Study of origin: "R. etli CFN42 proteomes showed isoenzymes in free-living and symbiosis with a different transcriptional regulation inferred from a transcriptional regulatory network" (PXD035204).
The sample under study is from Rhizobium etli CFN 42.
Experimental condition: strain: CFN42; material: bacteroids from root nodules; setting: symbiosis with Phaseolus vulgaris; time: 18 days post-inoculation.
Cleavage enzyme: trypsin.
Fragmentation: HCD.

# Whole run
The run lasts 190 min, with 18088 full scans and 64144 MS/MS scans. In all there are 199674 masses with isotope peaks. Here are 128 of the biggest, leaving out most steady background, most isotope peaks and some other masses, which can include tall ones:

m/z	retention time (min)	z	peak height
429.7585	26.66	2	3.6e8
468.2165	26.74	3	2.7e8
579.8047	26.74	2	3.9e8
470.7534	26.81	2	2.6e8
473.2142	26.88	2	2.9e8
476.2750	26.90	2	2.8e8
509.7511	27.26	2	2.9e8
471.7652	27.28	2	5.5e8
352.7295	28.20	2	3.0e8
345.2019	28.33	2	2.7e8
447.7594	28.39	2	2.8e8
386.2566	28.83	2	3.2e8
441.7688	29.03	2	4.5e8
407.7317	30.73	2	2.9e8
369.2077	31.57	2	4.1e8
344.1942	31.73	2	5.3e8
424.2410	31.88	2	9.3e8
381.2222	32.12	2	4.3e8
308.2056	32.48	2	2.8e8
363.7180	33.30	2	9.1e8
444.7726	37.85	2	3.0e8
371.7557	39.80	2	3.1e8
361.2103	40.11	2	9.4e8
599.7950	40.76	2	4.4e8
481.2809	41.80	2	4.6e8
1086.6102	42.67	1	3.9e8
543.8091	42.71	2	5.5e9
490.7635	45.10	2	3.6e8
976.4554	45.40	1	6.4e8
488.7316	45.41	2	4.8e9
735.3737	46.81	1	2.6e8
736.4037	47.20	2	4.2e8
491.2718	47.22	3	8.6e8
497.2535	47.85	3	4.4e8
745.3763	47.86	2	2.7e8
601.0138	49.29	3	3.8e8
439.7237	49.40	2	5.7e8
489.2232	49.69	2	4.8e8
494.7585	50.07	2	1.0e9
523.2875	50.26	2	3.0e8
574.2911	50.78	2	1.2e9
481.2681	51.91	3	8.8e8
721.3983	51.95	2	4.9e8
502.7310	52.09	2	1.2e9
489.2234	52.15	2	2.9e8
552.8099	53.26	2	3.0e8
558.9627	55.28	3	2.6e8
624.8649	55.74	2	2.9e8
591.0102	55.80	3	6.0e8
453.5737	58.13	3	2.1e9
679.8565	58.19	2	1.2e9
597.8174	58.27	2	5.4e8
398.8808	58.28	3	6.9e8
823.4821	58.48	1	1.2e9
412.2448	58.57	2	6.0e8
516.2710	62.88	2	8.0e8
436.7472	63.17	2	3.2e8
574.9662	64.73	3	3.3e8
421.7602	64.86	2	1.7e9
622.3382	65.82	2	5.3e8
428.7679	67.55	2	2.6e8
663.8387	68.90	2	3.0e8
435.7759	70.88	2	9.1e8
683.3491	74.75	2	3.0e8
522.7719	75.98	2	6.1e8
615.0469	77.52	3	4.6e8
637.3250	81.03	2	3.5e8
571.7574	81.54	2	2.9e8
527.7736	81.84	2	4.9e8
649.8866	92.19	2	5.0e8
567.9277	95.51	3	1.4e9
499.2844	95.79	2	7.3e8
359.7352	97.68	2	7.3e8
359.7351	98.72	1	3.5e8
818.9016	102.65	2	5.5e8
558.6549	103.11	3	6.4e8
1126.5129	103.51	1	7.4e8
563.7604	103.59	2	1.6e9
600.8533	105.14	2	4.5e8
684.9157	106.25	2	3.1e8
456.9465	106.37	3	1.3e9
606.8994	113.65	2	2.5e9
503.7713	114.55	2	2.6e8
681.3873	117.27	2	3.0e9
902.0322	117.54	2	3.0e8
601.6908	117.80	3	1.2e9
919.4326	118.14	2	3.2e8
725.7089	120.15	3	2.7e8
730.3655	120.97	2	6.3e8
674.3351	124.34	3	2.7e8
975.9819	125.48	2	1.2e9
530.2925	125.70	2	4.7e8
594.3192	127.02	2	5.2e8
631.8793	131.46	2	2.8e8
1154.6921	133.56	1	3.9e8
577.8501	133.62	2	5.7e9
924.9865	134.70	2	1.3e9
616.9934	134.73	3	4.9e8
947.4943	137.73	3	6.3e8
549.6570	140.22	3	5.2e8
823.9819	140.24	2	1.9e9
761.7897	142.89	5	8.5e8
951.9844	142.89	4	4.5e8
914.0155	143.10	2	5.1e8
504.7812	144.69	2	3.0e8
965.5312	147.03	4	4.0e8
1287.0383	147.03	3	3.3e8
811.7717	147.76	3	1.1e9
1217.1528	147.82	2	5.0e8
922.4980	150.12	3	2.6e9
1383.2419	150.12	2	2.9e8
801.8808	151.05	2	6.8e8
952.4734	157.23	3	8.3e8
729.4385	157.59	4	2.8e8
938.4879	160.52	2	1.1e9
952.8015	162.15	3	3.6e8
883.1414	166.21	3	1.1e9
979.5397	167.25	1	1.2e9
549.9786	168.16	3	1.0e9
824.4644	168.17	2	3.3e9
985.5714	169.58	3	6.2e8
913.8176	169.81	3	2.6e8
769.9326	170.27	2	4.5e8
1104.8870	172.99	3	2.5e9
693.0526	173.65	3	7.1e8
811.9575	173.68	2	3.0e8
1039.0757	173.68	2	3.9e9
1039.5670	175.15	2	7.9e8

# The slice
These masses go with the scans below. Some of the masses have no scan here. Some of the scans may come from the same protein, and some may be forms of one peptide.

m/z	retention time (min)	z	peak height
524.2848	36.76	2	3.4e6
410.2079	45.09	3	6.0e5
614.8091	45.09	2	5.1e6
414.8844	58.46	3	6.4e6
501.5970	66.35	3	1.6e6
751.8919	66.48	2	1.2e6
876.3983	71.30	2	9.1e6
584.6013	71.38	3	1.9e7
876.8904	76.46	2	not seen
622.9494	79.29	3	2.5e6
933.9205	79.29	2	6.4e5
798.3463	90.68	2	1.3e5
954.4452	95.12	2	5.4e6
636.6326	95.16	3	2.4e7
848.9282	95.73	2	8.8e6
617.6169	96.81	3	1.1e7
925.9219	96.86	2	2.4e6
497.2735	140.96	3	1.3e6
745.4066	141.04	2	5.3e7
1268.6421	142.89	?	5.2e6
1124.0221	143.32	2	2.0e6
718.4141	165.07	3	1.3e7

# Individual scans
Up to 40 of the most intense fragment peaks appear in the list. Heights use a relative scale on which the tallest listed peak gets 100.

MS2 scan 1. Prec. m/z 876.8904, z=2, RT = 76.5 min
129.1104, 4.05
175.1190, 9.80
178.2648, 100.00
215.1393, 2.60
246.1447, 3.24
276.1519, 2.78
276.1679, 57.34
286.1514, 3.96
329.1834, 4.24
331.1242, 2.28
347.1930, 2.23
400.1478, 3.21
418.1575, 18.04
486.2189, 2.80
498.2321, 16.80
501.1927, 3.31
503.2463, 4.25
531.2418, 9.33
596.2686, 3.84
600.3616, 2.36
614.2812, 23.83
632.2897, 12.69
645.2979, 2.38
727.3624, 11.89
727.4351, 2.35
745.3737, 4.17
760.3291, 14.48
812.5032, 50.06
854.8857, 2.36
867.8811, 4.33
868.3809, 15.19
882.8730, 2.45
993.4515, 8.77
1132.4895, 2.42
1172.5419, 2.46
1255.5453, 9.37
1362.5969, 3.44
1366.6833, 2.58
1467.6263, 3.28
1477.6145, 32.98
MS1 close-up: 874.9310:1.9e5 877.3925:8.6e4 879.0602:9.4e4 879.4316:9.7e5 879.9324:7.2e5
Best match: REPDFDDGSLTEN(deam)TR [99%]
Source protein: Phosphoenolpyruvate carboxykinase (ATP) (pckA, Q2KE66)
Marked peaks: 276.1679 y2, 1477.6145 b13, 498.2321 b4, 868.3809 prec-NH3++, 760.3291 b6, 175.1190 y1, 1255.5453 y11, 993.4515 y9, 867.8811 prec-H2O++, 286.1514 b2, 1362.5969 b12, 1467.6263 y13, 215.1393 LT internal, 1132.4895 b10, 645.2979 b5

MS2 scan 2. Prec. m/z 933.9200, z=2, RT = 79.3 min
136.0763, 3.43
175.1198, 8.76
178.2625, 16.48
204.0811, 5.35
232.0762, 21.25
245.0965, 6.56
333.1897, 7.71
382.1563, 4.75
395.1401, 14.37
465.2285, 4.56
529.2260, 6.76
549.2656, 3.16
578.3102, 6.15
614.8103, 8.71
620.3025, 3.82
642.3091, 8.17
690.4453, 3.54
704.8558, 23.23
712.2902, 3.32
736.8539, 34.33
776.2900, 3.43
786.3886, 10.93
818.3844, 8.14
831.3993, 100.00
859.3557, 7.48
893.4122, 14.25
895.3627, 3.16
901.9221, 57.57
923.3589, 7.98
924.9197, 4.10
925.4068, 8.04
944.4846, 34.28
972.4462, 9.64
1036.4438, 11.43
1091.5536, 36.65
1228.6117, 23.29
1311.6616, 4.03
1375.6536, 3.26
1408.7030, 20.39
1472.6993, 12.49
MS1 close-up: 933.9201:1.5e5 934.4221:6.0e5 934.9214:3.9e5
Best match: C(cam)AYPM(ox)HFIPNASETGR [99%]
Source protein: Phosphoenolpyruvate carboxykinase (ATP) (pckA, Q2KE66)
Marked peaks: 831.3993 y8, 901.9221 prec-CH4SO++, 1091.5536 y10, 736.8539 y13++, 944.4846 y9, 1228.6117 y11, 704.8558 y13-CH4SO++, 232.0762 b2, 1408.7030 y13-CH4SO, 395.1401 b3, 1472.6993 y13, 1036.4438 b8, 786.3886 y14-CH4SO++, 972.4462 b8-CH4SO, 175.1198 y1, 614.8103 y11++, 642.3091 PM(ox)HFI internal, 818.3844 y14++, 925.4068 prec-NH3++, 923.3589 b7, 333.1897 y3, 859.3557 b7-CH4SO, 529.2260 PM(ox)HF internal, 245.0965 PM(ox) internal, 204.0811 a2, 382.1563 PM(ox)H internal, 924.9197 prec-H2O++, 620.3025 y6, 136.0763 immonium Y, 776.2900 b6, 712.2902 b6-CH4SO, 1375.6536 y12, 549.2656 y5, 895.3627 a7

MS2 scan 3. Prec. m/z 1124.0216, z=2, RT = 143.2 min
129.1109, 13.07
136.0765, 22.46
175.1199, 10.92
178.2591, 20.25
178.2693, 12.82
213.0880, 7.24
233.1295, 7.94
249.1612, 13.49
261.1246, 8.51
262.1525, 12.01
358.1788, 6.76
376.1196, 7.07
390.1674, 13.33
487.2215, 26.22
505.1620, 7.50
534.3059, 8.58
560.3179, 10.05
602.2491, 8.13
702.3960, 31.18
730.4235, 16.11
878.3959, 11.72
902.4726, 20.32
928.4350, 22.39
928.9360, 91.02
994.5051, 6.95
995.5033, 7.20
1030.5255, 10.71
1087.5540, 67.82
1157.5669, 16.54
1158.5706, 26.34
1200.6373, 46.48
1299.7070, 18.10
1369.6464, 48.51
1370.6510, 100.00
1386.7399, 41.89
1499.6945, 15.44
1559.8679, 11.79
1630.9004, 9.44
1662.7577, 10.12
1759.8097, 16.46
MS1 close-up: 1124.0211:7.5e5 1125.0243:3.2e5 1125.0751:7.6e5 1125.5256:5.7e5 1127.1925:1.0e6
Best match: YIDPPYEPDYYEPAPVYR [90%]
Source protein: Lectin-like protein BA14k (RHE_CH03006, Q2K5W3)
Marked peaks: 1369.6464 y11, 702.3960 y6, 487.2215 PPYE internal, 136.0765 immonium Y, 928.4350 y15++, 1157.5669 y9, 249.1612 a2, 390.1674 PYE internal, 878.3959 b7, 175.1199 y1, 534.3059 y4, 602.2491 PYEPD internal, 995.5033 y8 isotope, 994.5051 y8, 358.1788 PPY internal

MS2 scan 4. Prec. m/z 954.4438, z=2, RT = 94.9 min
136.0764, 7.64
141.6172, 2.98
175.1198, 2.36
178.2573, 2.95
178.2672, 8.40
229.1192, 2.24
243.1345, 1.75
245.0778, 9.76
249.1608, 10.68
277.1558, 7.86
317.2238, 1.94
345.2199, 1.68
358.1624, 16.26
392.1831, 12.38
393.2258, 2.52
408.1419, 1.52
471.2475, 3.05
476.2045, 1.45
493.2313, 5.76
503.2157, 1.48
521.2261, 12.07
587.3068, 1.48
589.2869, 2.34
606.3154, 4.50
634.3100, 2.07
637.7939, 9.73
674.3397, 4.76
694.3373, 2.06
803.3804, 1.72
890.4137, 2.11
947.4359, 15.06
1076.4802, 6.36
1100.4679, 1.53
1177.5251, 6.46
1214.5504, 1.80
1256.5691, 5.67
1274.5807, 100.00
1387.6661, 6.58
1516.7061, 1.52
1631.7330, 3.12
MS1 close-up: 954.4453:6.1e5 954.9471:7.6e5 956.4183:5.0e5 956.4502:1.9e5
Best match: YLDELPTEGSESGHAFR [99%]
Source protein: Fumarate hydratase class I (fumB, Q2K7M1)
Marked peaks: 1274.5807 y12, 358.1624 LDE internal, 947.4359 y9, 392.1831 b3, 521.2261 b4, 249.1608 a2, 245.0778 DE internal, 637.7939 y12++, 277.1558 b2, 136.0764 immonium Y, 1387.6661 y13, 1177.5251 y11, 1076.4802 y10, 493.2313 a4, 1256.5691 y12-H2O, 674.3397 y6, 606.3154 a5, 1631.7330 y15, 471.2475 LDEL internal, 393.2258 y3, 175.1198 y1, 229.1192 LD internal, 890.4137 y8, 634.3100 b5, 694.3373 y13++, 243.1345 EL internal, 803.3804 y7, 1516.7061 y14, 587.3068 y5, 503.2157 b4-H2O

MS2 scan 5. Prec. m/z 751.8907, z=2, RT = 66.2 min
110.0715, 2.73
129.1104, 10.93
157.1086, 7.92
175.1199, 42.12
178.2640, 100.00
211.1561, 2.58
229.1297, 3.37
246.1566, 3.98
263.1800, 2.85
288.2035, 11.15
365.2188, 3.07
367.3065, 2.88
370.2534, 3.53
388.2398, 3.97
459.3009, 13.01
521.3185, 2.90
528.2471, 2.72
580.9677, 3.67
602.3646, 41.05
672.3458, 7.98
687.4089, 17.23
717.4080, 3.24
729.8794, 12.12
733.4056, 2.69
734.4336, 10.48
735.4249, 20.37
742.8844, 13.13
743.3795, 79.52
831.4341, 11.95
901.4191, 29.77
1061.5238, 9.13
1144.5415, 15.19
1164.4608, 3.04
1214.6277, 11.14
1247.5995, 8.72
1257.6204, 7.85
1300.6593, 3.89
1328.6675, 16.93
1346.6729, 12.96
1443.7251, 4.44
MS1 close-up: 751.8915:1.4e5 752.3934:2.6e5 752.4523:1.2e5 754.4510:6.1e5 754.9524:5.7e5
Best match: RVWTEGGDTAALAR [99%]
Source protein: Fumarate hydratase class I (fumB, Q2K7M1)
Marked peaks: 743.3795 prec-NH3++, 175.1199 y1, 602.3646 y6, 901.4191 b8, 1328.6675 b13, 1144.5415 b11, 742.8844 prec-H2O++, 1346.6729 y13, 831.4341 y9, 1061.5238 y11, 1247.5995 y12, 672.3458 b5, 157.1086 y1-H2O, 1257.6204 b12, 246.1566 y2, 1300.6593 a13, 229.1297 y2-NH3, 528.2471 b10-H2O++

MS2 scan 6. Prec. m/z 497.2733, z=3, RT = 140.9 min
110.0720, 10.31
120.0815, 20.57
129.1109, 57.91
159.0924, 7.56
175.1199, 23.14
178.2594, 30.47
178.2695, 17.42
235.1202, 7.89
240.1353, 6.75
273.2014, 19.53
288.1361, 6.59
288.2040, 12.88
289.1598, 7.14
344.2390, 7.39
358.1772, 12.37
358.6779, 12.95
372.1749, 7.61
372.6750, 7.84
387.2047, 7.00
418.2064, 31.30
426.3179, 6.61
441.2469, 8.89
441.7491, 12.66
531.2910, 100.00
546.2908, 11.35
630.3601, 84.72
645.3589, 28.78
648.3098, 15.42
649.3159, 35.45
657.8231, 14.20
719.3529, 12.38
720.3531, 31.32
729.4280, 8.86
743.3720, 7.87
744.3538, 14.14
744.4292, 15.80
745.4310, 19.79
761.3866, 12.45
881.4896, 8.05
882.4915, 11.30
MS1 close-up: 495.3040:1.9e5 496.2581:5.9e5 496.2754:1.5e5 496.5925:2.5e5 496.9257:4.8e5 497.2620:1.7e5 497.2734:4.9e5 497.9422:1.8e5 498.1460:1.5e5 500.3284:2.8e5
Best match: FGTVLENVVLNER [90%]
Source protein: Phosphoenolpyruvate carboxykinase (ATP) (pckA, Q2KE66)
Marked peaks: 531.2910 y4, 630.3601 y5, 418.2064 y3, 175.1199 y1, 120.0815 immonium F, 744.3538 b7-NH3, 761.3866 b7, 729.4280 y6, 743.3720 b7-H2O, 387.2047 b4-H2O, 288.1361 b3-H2O

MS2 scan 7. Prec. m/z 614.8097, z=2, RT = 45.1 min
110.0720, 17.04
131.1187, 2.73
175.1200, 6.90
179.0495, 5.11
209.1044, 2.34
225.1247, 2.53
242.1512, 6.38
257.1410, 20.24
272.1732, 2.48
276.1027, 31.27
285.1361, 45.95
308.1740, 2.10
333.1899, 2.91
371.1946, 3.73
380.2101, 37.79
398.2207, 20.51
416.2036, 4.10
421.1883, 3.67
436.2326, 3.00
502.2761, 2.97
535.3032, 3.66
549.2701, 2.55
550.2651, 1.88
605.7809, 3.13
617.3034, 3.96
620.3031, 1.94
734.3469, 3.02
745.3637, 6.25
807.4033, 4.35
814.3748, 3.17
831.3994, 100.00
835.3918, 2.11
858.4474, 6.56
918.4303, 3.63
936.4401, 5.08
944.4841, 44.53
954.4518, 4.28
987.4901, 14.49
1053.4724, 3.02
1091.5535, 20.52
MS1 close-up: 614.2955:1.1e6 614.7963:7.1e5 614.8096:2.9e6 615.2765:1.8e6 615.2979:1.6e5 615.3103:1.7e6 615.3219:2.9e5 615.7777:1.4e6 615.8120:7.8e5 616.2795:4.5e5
Compared with scan 2, the neutral mass is about 638.22 Da lighter. The peaks in common include that scan's y1, y3, y5, y6, y8, y9 and y10. Moved by the same mass: that scan's b7 to 285.1361 (b2 here), b8 to 398.2207 (b3 here).
Best match: HFIPNASETGR [99%]
Source protein: Phosphoenolpyruvate carboxykinase (ATP) (pckA, Q2KE66)
Marked peaks: 831.3994 y8, 285.1361 b2, 944.4841 y9, 380.2101 b3-H2O, 1091.5535 y10, 398.2207 b3, 257.1410 a2, 110.0720 immonium H, 175.1200 y1, 416.2036 y8++, 814.3748 y8-NH3, 734.3469 y7, 333.1899 y3, 549.2701 y5, 620.3031 y6

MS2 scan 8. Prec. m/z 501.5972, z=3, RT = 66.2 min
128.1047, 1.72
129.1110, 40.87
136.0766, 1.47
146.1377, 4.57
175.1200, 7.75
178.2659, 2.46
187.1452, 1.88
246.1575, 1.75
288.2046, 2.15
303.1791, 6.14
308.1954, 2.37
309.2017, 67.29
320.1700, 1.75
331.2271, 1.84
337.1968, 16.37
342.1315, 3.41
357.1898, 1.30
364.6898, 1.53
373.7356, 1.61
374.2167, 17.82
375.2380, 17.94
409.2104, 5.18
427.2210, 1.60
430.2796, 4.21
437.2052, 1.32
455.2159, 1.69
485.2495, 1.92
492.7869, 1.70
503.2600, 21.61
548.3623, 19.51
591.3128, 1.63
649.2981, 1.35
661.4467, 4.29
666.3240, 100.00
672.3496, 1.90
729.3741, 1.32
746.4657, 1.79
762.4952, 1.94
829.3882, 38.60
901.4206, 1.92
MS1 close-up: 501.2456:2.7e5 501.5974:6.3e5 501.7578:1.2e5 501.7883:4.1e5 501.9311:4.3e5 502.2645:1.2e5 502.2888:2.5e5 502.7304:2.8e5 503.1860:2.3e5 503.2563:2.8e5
The same neutral mass as scan 5, in a different charge state and at about the same time. Recurring here: that scan's b5, b8, y1 and y2.
Best match: RVWTEGGDTAALAR [90%]
Source protein: Fumarate hydratase class I (fumB, Q2K7M1)
Marked peaks: 175.1200 y1, 430.2796 y4, 901.4206 b8, 672.3496 b5, 246.1575 y2, 729.3741 b6

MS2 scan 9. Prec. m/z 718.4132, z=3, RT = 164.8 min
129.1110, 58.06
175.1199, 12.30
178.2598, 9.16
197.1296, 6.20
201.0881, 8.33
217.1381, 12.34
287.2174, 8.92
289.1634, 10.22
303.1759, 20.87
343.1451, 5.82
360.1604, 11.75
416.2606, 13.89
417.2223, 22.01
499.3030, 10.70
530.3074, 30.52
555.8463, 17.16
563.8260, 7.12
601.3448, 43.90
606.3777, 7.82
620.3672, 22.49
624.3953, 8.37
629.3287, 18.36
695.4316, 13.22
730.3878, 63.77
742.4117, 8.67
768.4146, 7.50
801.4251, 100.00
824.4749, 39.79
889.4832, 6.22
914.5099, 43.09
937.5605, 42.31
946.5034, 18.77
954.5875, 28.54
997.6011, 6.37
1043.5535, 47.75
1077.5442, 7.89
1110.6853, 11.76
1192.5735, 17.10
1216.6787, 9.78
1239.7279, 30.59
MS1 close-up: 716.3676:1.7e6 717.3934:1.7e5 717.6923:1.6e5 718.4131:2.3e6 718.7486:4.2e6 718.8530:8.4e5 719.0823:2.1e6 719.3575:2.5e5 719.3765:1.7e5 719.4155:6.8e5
Best match: no confident match
Some peaks fit a peptide that may have been co-isolated: MLDMGFIPDIER, 2+, precursor 718.85. Ions: 175.1199 y1, 360.1604 b3, 629.3287 y5, 742.4117 y6, 889.4832 y7, 946.5034 y8, 1077.5442 y9, 1192.5735 y10

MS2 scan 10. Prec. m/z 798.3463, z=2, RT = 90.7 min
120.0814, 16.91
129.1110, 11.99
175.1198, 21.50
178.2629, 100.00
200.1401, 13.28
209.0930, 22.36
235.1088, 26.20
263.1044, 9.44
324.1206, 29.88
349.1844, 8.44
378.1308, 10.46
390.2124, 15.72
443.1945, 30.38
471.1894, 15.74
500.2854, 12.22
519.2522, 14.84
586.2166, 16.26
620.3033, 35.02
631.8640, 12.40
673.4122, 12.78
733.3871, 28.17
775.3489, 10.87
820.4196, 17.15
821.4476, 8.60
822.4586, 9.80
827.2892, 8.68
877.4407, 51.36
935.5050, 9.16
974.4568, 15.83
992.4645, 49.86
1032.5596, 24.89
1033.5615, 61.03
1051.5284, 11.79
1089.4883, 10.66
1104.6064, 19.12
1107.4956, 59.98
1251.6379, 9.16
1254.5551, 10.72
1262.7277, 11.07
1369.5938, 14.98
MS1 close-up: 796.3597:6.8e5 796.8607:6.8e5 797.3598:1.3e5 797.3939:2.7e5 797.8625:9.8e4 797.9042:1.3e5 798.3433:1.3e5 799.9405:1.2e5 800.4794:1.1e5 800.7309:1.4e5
Best match: EPDFDDGSLTENTR [99%]
Source protein: Phosphoenolpyruvate carboxykinase (ATP) (pckA, Q2KE66)
Marked peaks: 1107.4956 y10, 877.4407 y8, 992.4645 y9, 620.3033 y5, 324.1206 b3-H2O, 733.3871 y6, 235.1088 DF-CO internal, 209.0930 b2-H2O, 175.1198 y1, 820.4196 y7, 120.0814 immonium F, 586.2166 b5-H2O, 974.4568 y9-H2O, 471.1894 b4-H2O, 390.2124 y3, 1369.5938 y12, 519.2522 y4, 1254.5551 y11, 1089.4883 y10-H2O, 378.1308 DFD internal, 263.1044 DF internal

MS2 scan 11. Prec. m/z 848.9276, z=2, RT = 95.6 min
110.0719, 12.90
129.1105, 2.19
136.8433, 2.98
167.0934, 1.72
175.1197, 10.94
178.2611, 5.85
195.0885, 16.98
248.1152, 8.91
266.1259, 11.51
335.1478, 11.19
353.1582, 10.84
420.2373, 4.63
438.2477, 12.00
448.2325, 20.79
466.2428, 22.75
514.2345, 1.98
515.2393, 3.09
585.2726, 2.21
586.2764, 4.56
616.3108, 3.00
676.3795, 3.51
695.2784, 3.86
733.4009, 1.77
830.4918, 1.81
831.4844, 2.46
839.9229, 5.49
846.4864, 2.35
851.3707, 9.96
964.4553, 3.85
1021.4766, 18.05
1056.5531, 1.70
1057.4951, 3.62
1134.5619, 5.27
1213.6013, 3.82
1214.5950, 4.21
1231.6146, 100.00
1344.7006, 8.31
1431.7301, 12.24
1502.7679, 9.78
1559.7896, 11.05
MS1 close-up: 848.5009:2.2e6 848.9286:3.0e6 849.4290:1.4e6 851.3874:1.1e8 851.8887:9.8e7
Best match: HGASLPIGLGVSC(cam)SADR [99%]
Source protein: Fumarate hydratase class I (fumB, Q2K7M1)
Marked peaks: 1231.6146 y12, 466.2428 b5, 448.2325 b5-H2O, 1021.4766 y10, 195.0885 b2, 110.0719 immonium H, 1431.7301 y14, 438.2477 a5, 266.1259 b3, 335.1478 b4-H2O, 1559.7896 y16, 175.1197 y1, 353.1582 b4, 851.3707 y8, 1502.7679 y15, 248.1152 b3-H2O, 1344.7006 y13, 839.9229 prec-H2O++, 1134.5619 y11, 1214.5950 y12-NH3, 695.2784 y6, 964.4553 y9, 1213.6013 y12-H2O, 676.3795 b7, 616.3108 y12++, 846.4864 b9, 733.4009 b8, 167.0934 a2

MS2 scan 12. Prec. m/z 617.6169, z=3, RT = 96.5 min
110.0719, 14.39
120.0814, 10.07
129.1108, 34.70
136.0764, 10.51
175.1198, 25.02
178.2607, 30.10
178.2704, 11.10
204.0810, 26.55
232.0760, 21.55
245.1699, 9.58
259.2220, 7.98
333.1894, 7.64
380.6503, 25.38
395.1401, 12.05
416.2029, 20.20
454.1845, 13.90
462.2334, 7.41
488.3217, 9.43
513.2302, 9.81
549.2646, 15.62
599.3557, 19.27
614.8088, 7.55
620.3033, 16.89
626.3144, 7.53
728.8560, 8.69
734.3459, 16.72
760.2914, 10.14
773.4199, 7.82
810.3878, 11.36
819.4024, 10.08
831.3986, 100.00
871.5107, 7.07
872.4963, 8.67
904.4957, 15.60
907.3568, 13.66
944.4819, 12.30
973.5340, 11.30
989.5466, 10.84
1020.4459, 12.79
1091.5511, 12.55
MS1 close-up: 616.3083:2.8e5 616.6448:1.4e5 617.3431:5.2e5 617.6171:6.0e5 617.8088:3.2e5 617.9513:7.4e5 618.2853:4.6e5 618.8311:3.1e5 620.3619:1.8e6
Against scan 2, this peptide measures about 16.00 Da lighter. Shared peaks include scan 2's y1, y3, y5, y6, y8, y9, y10 and y11++. Moved by the same mass, divided by the ion's charge: that scan's b6 to 760.2914, b7 to 907.3568, b8 to 1020.4459, y13++ to 728.8560, y14++ to 810.3878.
Best match: C(cam)AYPMHFIPNASETGR [99%]
Source protein: Phosphoenolpyruvate carboxykinase (ATP) (pckA, Q2KE66)
Marked peaks: 831.3986 y8, 204.0810 a2, 380.6503 b6++, 175.1198 y1, 232.0760 b2, 416.2029 y8++, 620.3033 y6, 734.3459 y7, 549.2646 y5, 110.0719 immonium H, 454.1845 b7++, 907.3568 b7, 1020.4459 b8, 1091.5511 y10, 944.4819 y9, 395.1401 b3, 810.3878 y14++, 136.0764 immonium Y, 760.2914 b6, 120.0814 immonium F, 513.2302 PMHF internal, 728.8560 y13++, 333.1894 y3, 614.8088 y11++, 626.3144 PMHFI internal, 462.2334 y4

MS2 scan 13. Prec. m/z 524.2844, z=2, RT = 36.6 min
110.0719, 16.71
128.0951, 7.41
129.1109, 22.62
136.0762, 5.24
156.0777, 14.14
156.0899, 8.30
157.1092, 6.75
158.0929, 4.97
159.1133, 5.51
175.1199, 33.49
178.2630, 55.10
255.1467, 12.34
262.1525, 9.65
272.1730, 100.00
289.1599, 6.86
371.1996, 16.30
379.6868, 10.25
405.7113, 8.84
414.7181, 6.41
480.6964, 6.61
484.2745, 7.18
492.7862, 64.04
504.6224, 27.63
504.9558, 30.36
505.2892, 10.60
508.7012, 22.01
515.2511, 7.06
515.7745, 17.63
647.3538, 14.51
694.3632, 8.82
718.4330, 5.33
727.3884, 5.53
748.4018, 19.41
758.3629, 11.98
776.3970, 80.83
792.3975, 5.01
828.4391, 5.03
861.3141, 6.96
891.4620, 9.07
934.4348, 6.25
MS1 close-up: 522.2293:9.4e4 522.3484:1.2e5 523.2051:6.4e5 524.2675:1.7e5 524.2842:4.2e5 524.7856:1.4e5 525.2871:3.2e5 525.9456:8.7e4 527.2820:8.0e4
Best match: RVYVEEPR [99%]
Source protein: Lectin-like protein BA14k (RHE_CH03006, Q2K5W3)
Marked peaks: 272.1730 y2, 776.3970 b6, 175.1199 y1, 748.4018 a6, 515.7745 prec-NH3++, 647.3538 b5, 255.1467 y2-NH3, 891.4620 y7, 157.1092 y1-H2O, 136.0762 immonium Y, 792.3975 y6, 158.0929 y1-NH3

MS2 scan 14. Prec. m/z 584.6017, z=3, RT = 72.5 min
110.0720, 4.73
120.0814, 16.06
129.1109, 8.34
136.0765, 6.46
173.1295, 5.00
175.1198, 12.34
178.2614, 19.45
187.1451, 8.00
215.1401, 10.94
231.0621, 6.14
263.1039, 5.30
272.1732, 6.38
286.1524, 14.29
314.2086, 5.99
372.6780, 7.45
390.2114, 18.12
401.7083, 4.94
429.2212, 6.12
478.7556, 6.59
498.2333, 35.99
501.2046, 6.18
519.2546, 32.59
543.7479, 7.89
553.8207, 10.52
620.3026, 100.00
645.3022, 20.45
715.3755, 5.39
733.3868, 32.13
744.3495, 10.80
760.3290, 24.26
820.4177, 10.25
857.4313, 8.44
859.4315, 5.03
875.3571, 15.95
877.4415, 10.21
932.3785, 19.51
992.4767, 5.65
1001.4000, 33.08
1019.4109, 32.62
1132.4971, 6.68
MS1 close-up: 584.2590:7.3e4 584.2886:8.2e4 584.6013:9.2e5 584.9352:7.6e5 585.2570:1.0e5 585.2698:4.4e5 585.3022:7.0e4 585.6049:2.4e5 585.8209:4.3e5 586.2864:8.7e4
Relative to scan 1, the neutral mass is about 0.98 Da lighter. The peaks in common include scan 1's b2, b4, b5, b6, b10 and y1. Shifted by that mass: scan 1's y9 to 992.4767.
Best match: REPDFDDGSLTENTR [99%]
Source protein: Phosphoenolpyruvate carboxykinase (ATP) (pckA, Q2KE66)
Marked peaks: 620.3026 y5, 498.2333 b4, 1001.4000 b9-H2O, 1019.4109 b9, 519.2546 y4, 733.3868 y6, 760.3290 b6, 645.3022 b5, 932.3785 b8, 390.2114 y3, 120.0814 immonium F, 875.3571 b7, 286.1524 b2, 175.1198 y1, 215.1401 LT internal, 820.4177 y7, 877.4415 y8, 187.1451 LT-CO internal, 1132.4971 b10, 501.2046 b9-H2O++, 231.0621 DD internal, 992.4767 y9, 715.3755 y6-H2O, 263.1039 DF internal, 859.4315 y8-H2O, 401.7083 y7-H2O++

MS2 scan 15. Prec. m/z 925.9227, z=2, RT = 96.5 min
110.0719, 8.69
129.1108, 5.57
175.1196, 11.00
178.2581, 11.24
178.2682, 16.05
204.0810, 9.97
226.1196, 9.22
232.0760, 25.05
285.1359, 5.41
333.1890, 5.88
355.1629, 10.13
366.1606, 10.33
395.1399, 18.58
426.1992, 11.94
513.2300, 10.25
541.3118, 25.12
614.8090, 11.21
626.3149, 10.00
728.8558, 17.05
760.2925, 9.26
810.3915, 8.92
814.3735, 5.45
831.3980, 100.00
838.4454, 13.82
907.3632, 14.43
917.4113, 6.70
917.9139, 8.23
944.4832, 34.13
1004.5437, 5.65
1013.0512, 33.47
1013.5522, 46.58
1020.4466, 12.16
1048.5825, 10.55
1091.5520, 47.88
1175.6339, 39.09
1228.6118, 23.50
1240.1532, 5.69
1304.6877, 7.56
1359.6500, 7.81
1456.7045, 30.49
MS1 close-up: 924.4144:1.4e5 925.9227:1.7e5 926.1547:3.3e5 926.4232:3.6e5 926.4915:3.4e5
Same neutral mass as scan 12, in a different charge state and at about the same time. Recurring here: that scan's y1, y3, y8, y9, y10, y11++, y13++ and y14++.
Best match: C(cam)AYPMHFIPNASETGR [99%]
Source protein: Phosphoenolpyruvate carboxykinase (ATP) (pckA, Q2KE66)
Marked peaks: 831.3980 y8, 1091.5520 y10, 944.4832 y9, 1456.7045 y13, 232.0760 b2, 1228.6118 y11, 395.1399 b3, 728.8558 y13++, 907.3632 b7, 1020.4466 b8, 614.8090 y11++, 175.1196 y1, 366.1606 PMH internal, 513.2300 PMHF internal, 626.3149 PMHFI internal, 204.0810 a2, 760.2925 b6, 810.3915 y14++, 110.0719 immonium H, 917.9139 prec-NH3++ isotope, 1359.6500 y12, 917.4113 prec-NH3++, 333.1890 y3, 814.3735 y8-NH3, 285.1359 HF internal

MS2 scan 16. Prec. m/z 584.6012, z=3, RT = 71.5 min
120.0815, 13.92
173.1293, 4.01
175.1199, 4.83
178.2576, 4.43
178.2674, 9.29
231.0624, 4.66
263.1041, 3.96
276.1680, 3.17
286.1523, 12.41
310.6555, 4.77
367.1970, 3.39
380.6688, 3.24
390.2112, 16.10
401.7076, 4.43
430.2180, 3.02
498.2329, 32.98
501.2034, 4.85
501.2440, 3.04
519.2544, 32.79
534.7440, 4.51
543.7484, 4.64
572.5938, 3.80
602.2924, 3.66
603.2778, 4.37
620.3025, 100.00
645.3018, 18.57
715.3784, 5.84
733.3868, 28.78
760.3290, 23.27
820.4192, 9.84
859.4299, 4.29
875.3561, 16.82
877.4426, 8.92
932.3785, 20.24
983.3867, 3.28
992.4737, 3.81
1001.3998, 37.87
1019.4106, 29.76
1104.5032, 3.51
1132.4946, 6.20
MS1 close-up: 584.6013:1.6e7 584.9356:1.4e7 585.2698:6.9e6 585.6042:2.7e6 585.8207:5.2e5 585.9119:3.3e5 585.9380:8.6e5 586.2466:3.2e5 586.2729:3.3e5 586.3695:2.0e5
Same precursor as scan 14. The peaks in common include scan 14's y1, y3, y4, y5, y6, y7, y8 and y9.
Best match: REPDFDDGSLTENTR [99%]
Source protein: Phosphoenolpyruvate carboxykinase (ATP) (pckA, Q2KE66)
Marked peaks: 620.3025 y5, 1001.3998 b9-H2O, 498.2329 b4, 519.2544 y4, 1019.4106 b9, 733.3868 y6, 760.3290 b6, 932.3785 b8, 645.3018 b5, 875.3561 b7, 390.2112 y3, 120.0815 immonium F, 286.1523 b2, 820.4192 y7, 877.4426 y8, 1132.4946 b10, 715.3784 y6-H2O, 501.2034 b9-H2O++, 175.1199 y1, 310.6555 y5++, 231.0624 DD internal, 401.7076 y7-H2O++, 603.2778 y5-NH3, 859.4299 y8-H2O, 263.1041 DF internal, 992.4737 y9, 602.2924 y5-H2O, 1104.5032 a10, 367.1970 y6++, 380.6688 b6++, 276.1680 y2, 501.2440 y4-H2O, 430.2180 y8-H2O++

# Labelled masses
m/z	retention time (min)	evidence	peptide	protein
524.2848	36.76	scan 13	RVYVEEPR	Lectin-like protein BA14k (Q2K5W3)
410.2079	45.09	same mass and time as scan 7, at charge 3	HFIPNASETGR	pckA
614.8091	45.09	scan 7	HFIPNASETGR	pckA
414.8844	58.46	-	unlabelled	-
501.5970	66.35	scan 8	RVWTEGGDTAALAR	fumB
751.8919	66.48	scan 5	RVWTEGGDTAALAR	fumB
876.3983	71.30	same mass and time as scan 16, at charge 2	REPDFDDGSLTENTR	pckA
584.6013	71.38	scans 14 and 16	REPDFDDGSLTENTR	pckA
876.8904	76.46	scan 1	REPDFDDGSLTEN(deam)TR	pckA
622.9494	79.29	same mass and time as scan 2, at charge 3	C(cam)AYPM(ox)HFIPNASETGR	pckA
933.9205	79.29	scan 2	C(cam)AYPM(ox)HFIPNASETGR	pckA
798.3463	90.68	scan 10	EPDFDDGSLTENTR	pckA
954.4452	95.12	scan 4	YLDELPTEGSESGHAFR	fumB
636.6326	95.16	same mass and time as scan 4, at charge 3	YLDELPTEGSESGHAFR	fumB
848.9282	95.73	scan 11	HGASLPIGLGVSC(cam)SADR	fumB
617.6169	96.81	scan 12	C(cam)AYPMHFIPNASETGR	pckA
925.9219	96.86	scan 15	C(cam)AYPMHFIPNASETGR	pckA
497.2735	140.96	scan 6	FGTVLENVVLNER	pckA
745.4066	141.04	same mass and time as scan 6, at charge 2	FGTVLENVVLNER	pckA
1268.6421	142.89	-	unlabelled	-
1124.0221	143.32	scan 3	YIDPPYEPDYYEPAPVYR	Lectin-like protein BA14k (Q2K5W3)
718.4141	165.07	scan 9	unlabelled	-

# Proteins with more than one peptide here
- Scans 1, 2, 6, 7, 10, 12, 14, 15 and 16: 5 peptides of Phosphoenolpyruvate carboxykinase (ATP) (pckA, Q2KE66). These scans cover residues 295-338 of its 536 residues.
- Scans 3 and 13: 2 peptides of Lectin-like protein BA14k (RHE_CH03006, Q2K5W3). These scans cover residues 69-86 and 90-97 of its 150 residues.
- Scans 4, 5, 8 and 11: 3 peptides of Fumarate hydratase class I (fumB, Q2K7M1). These scans cover residues 79-92, 211-227 and 265-281 of its 500 residues.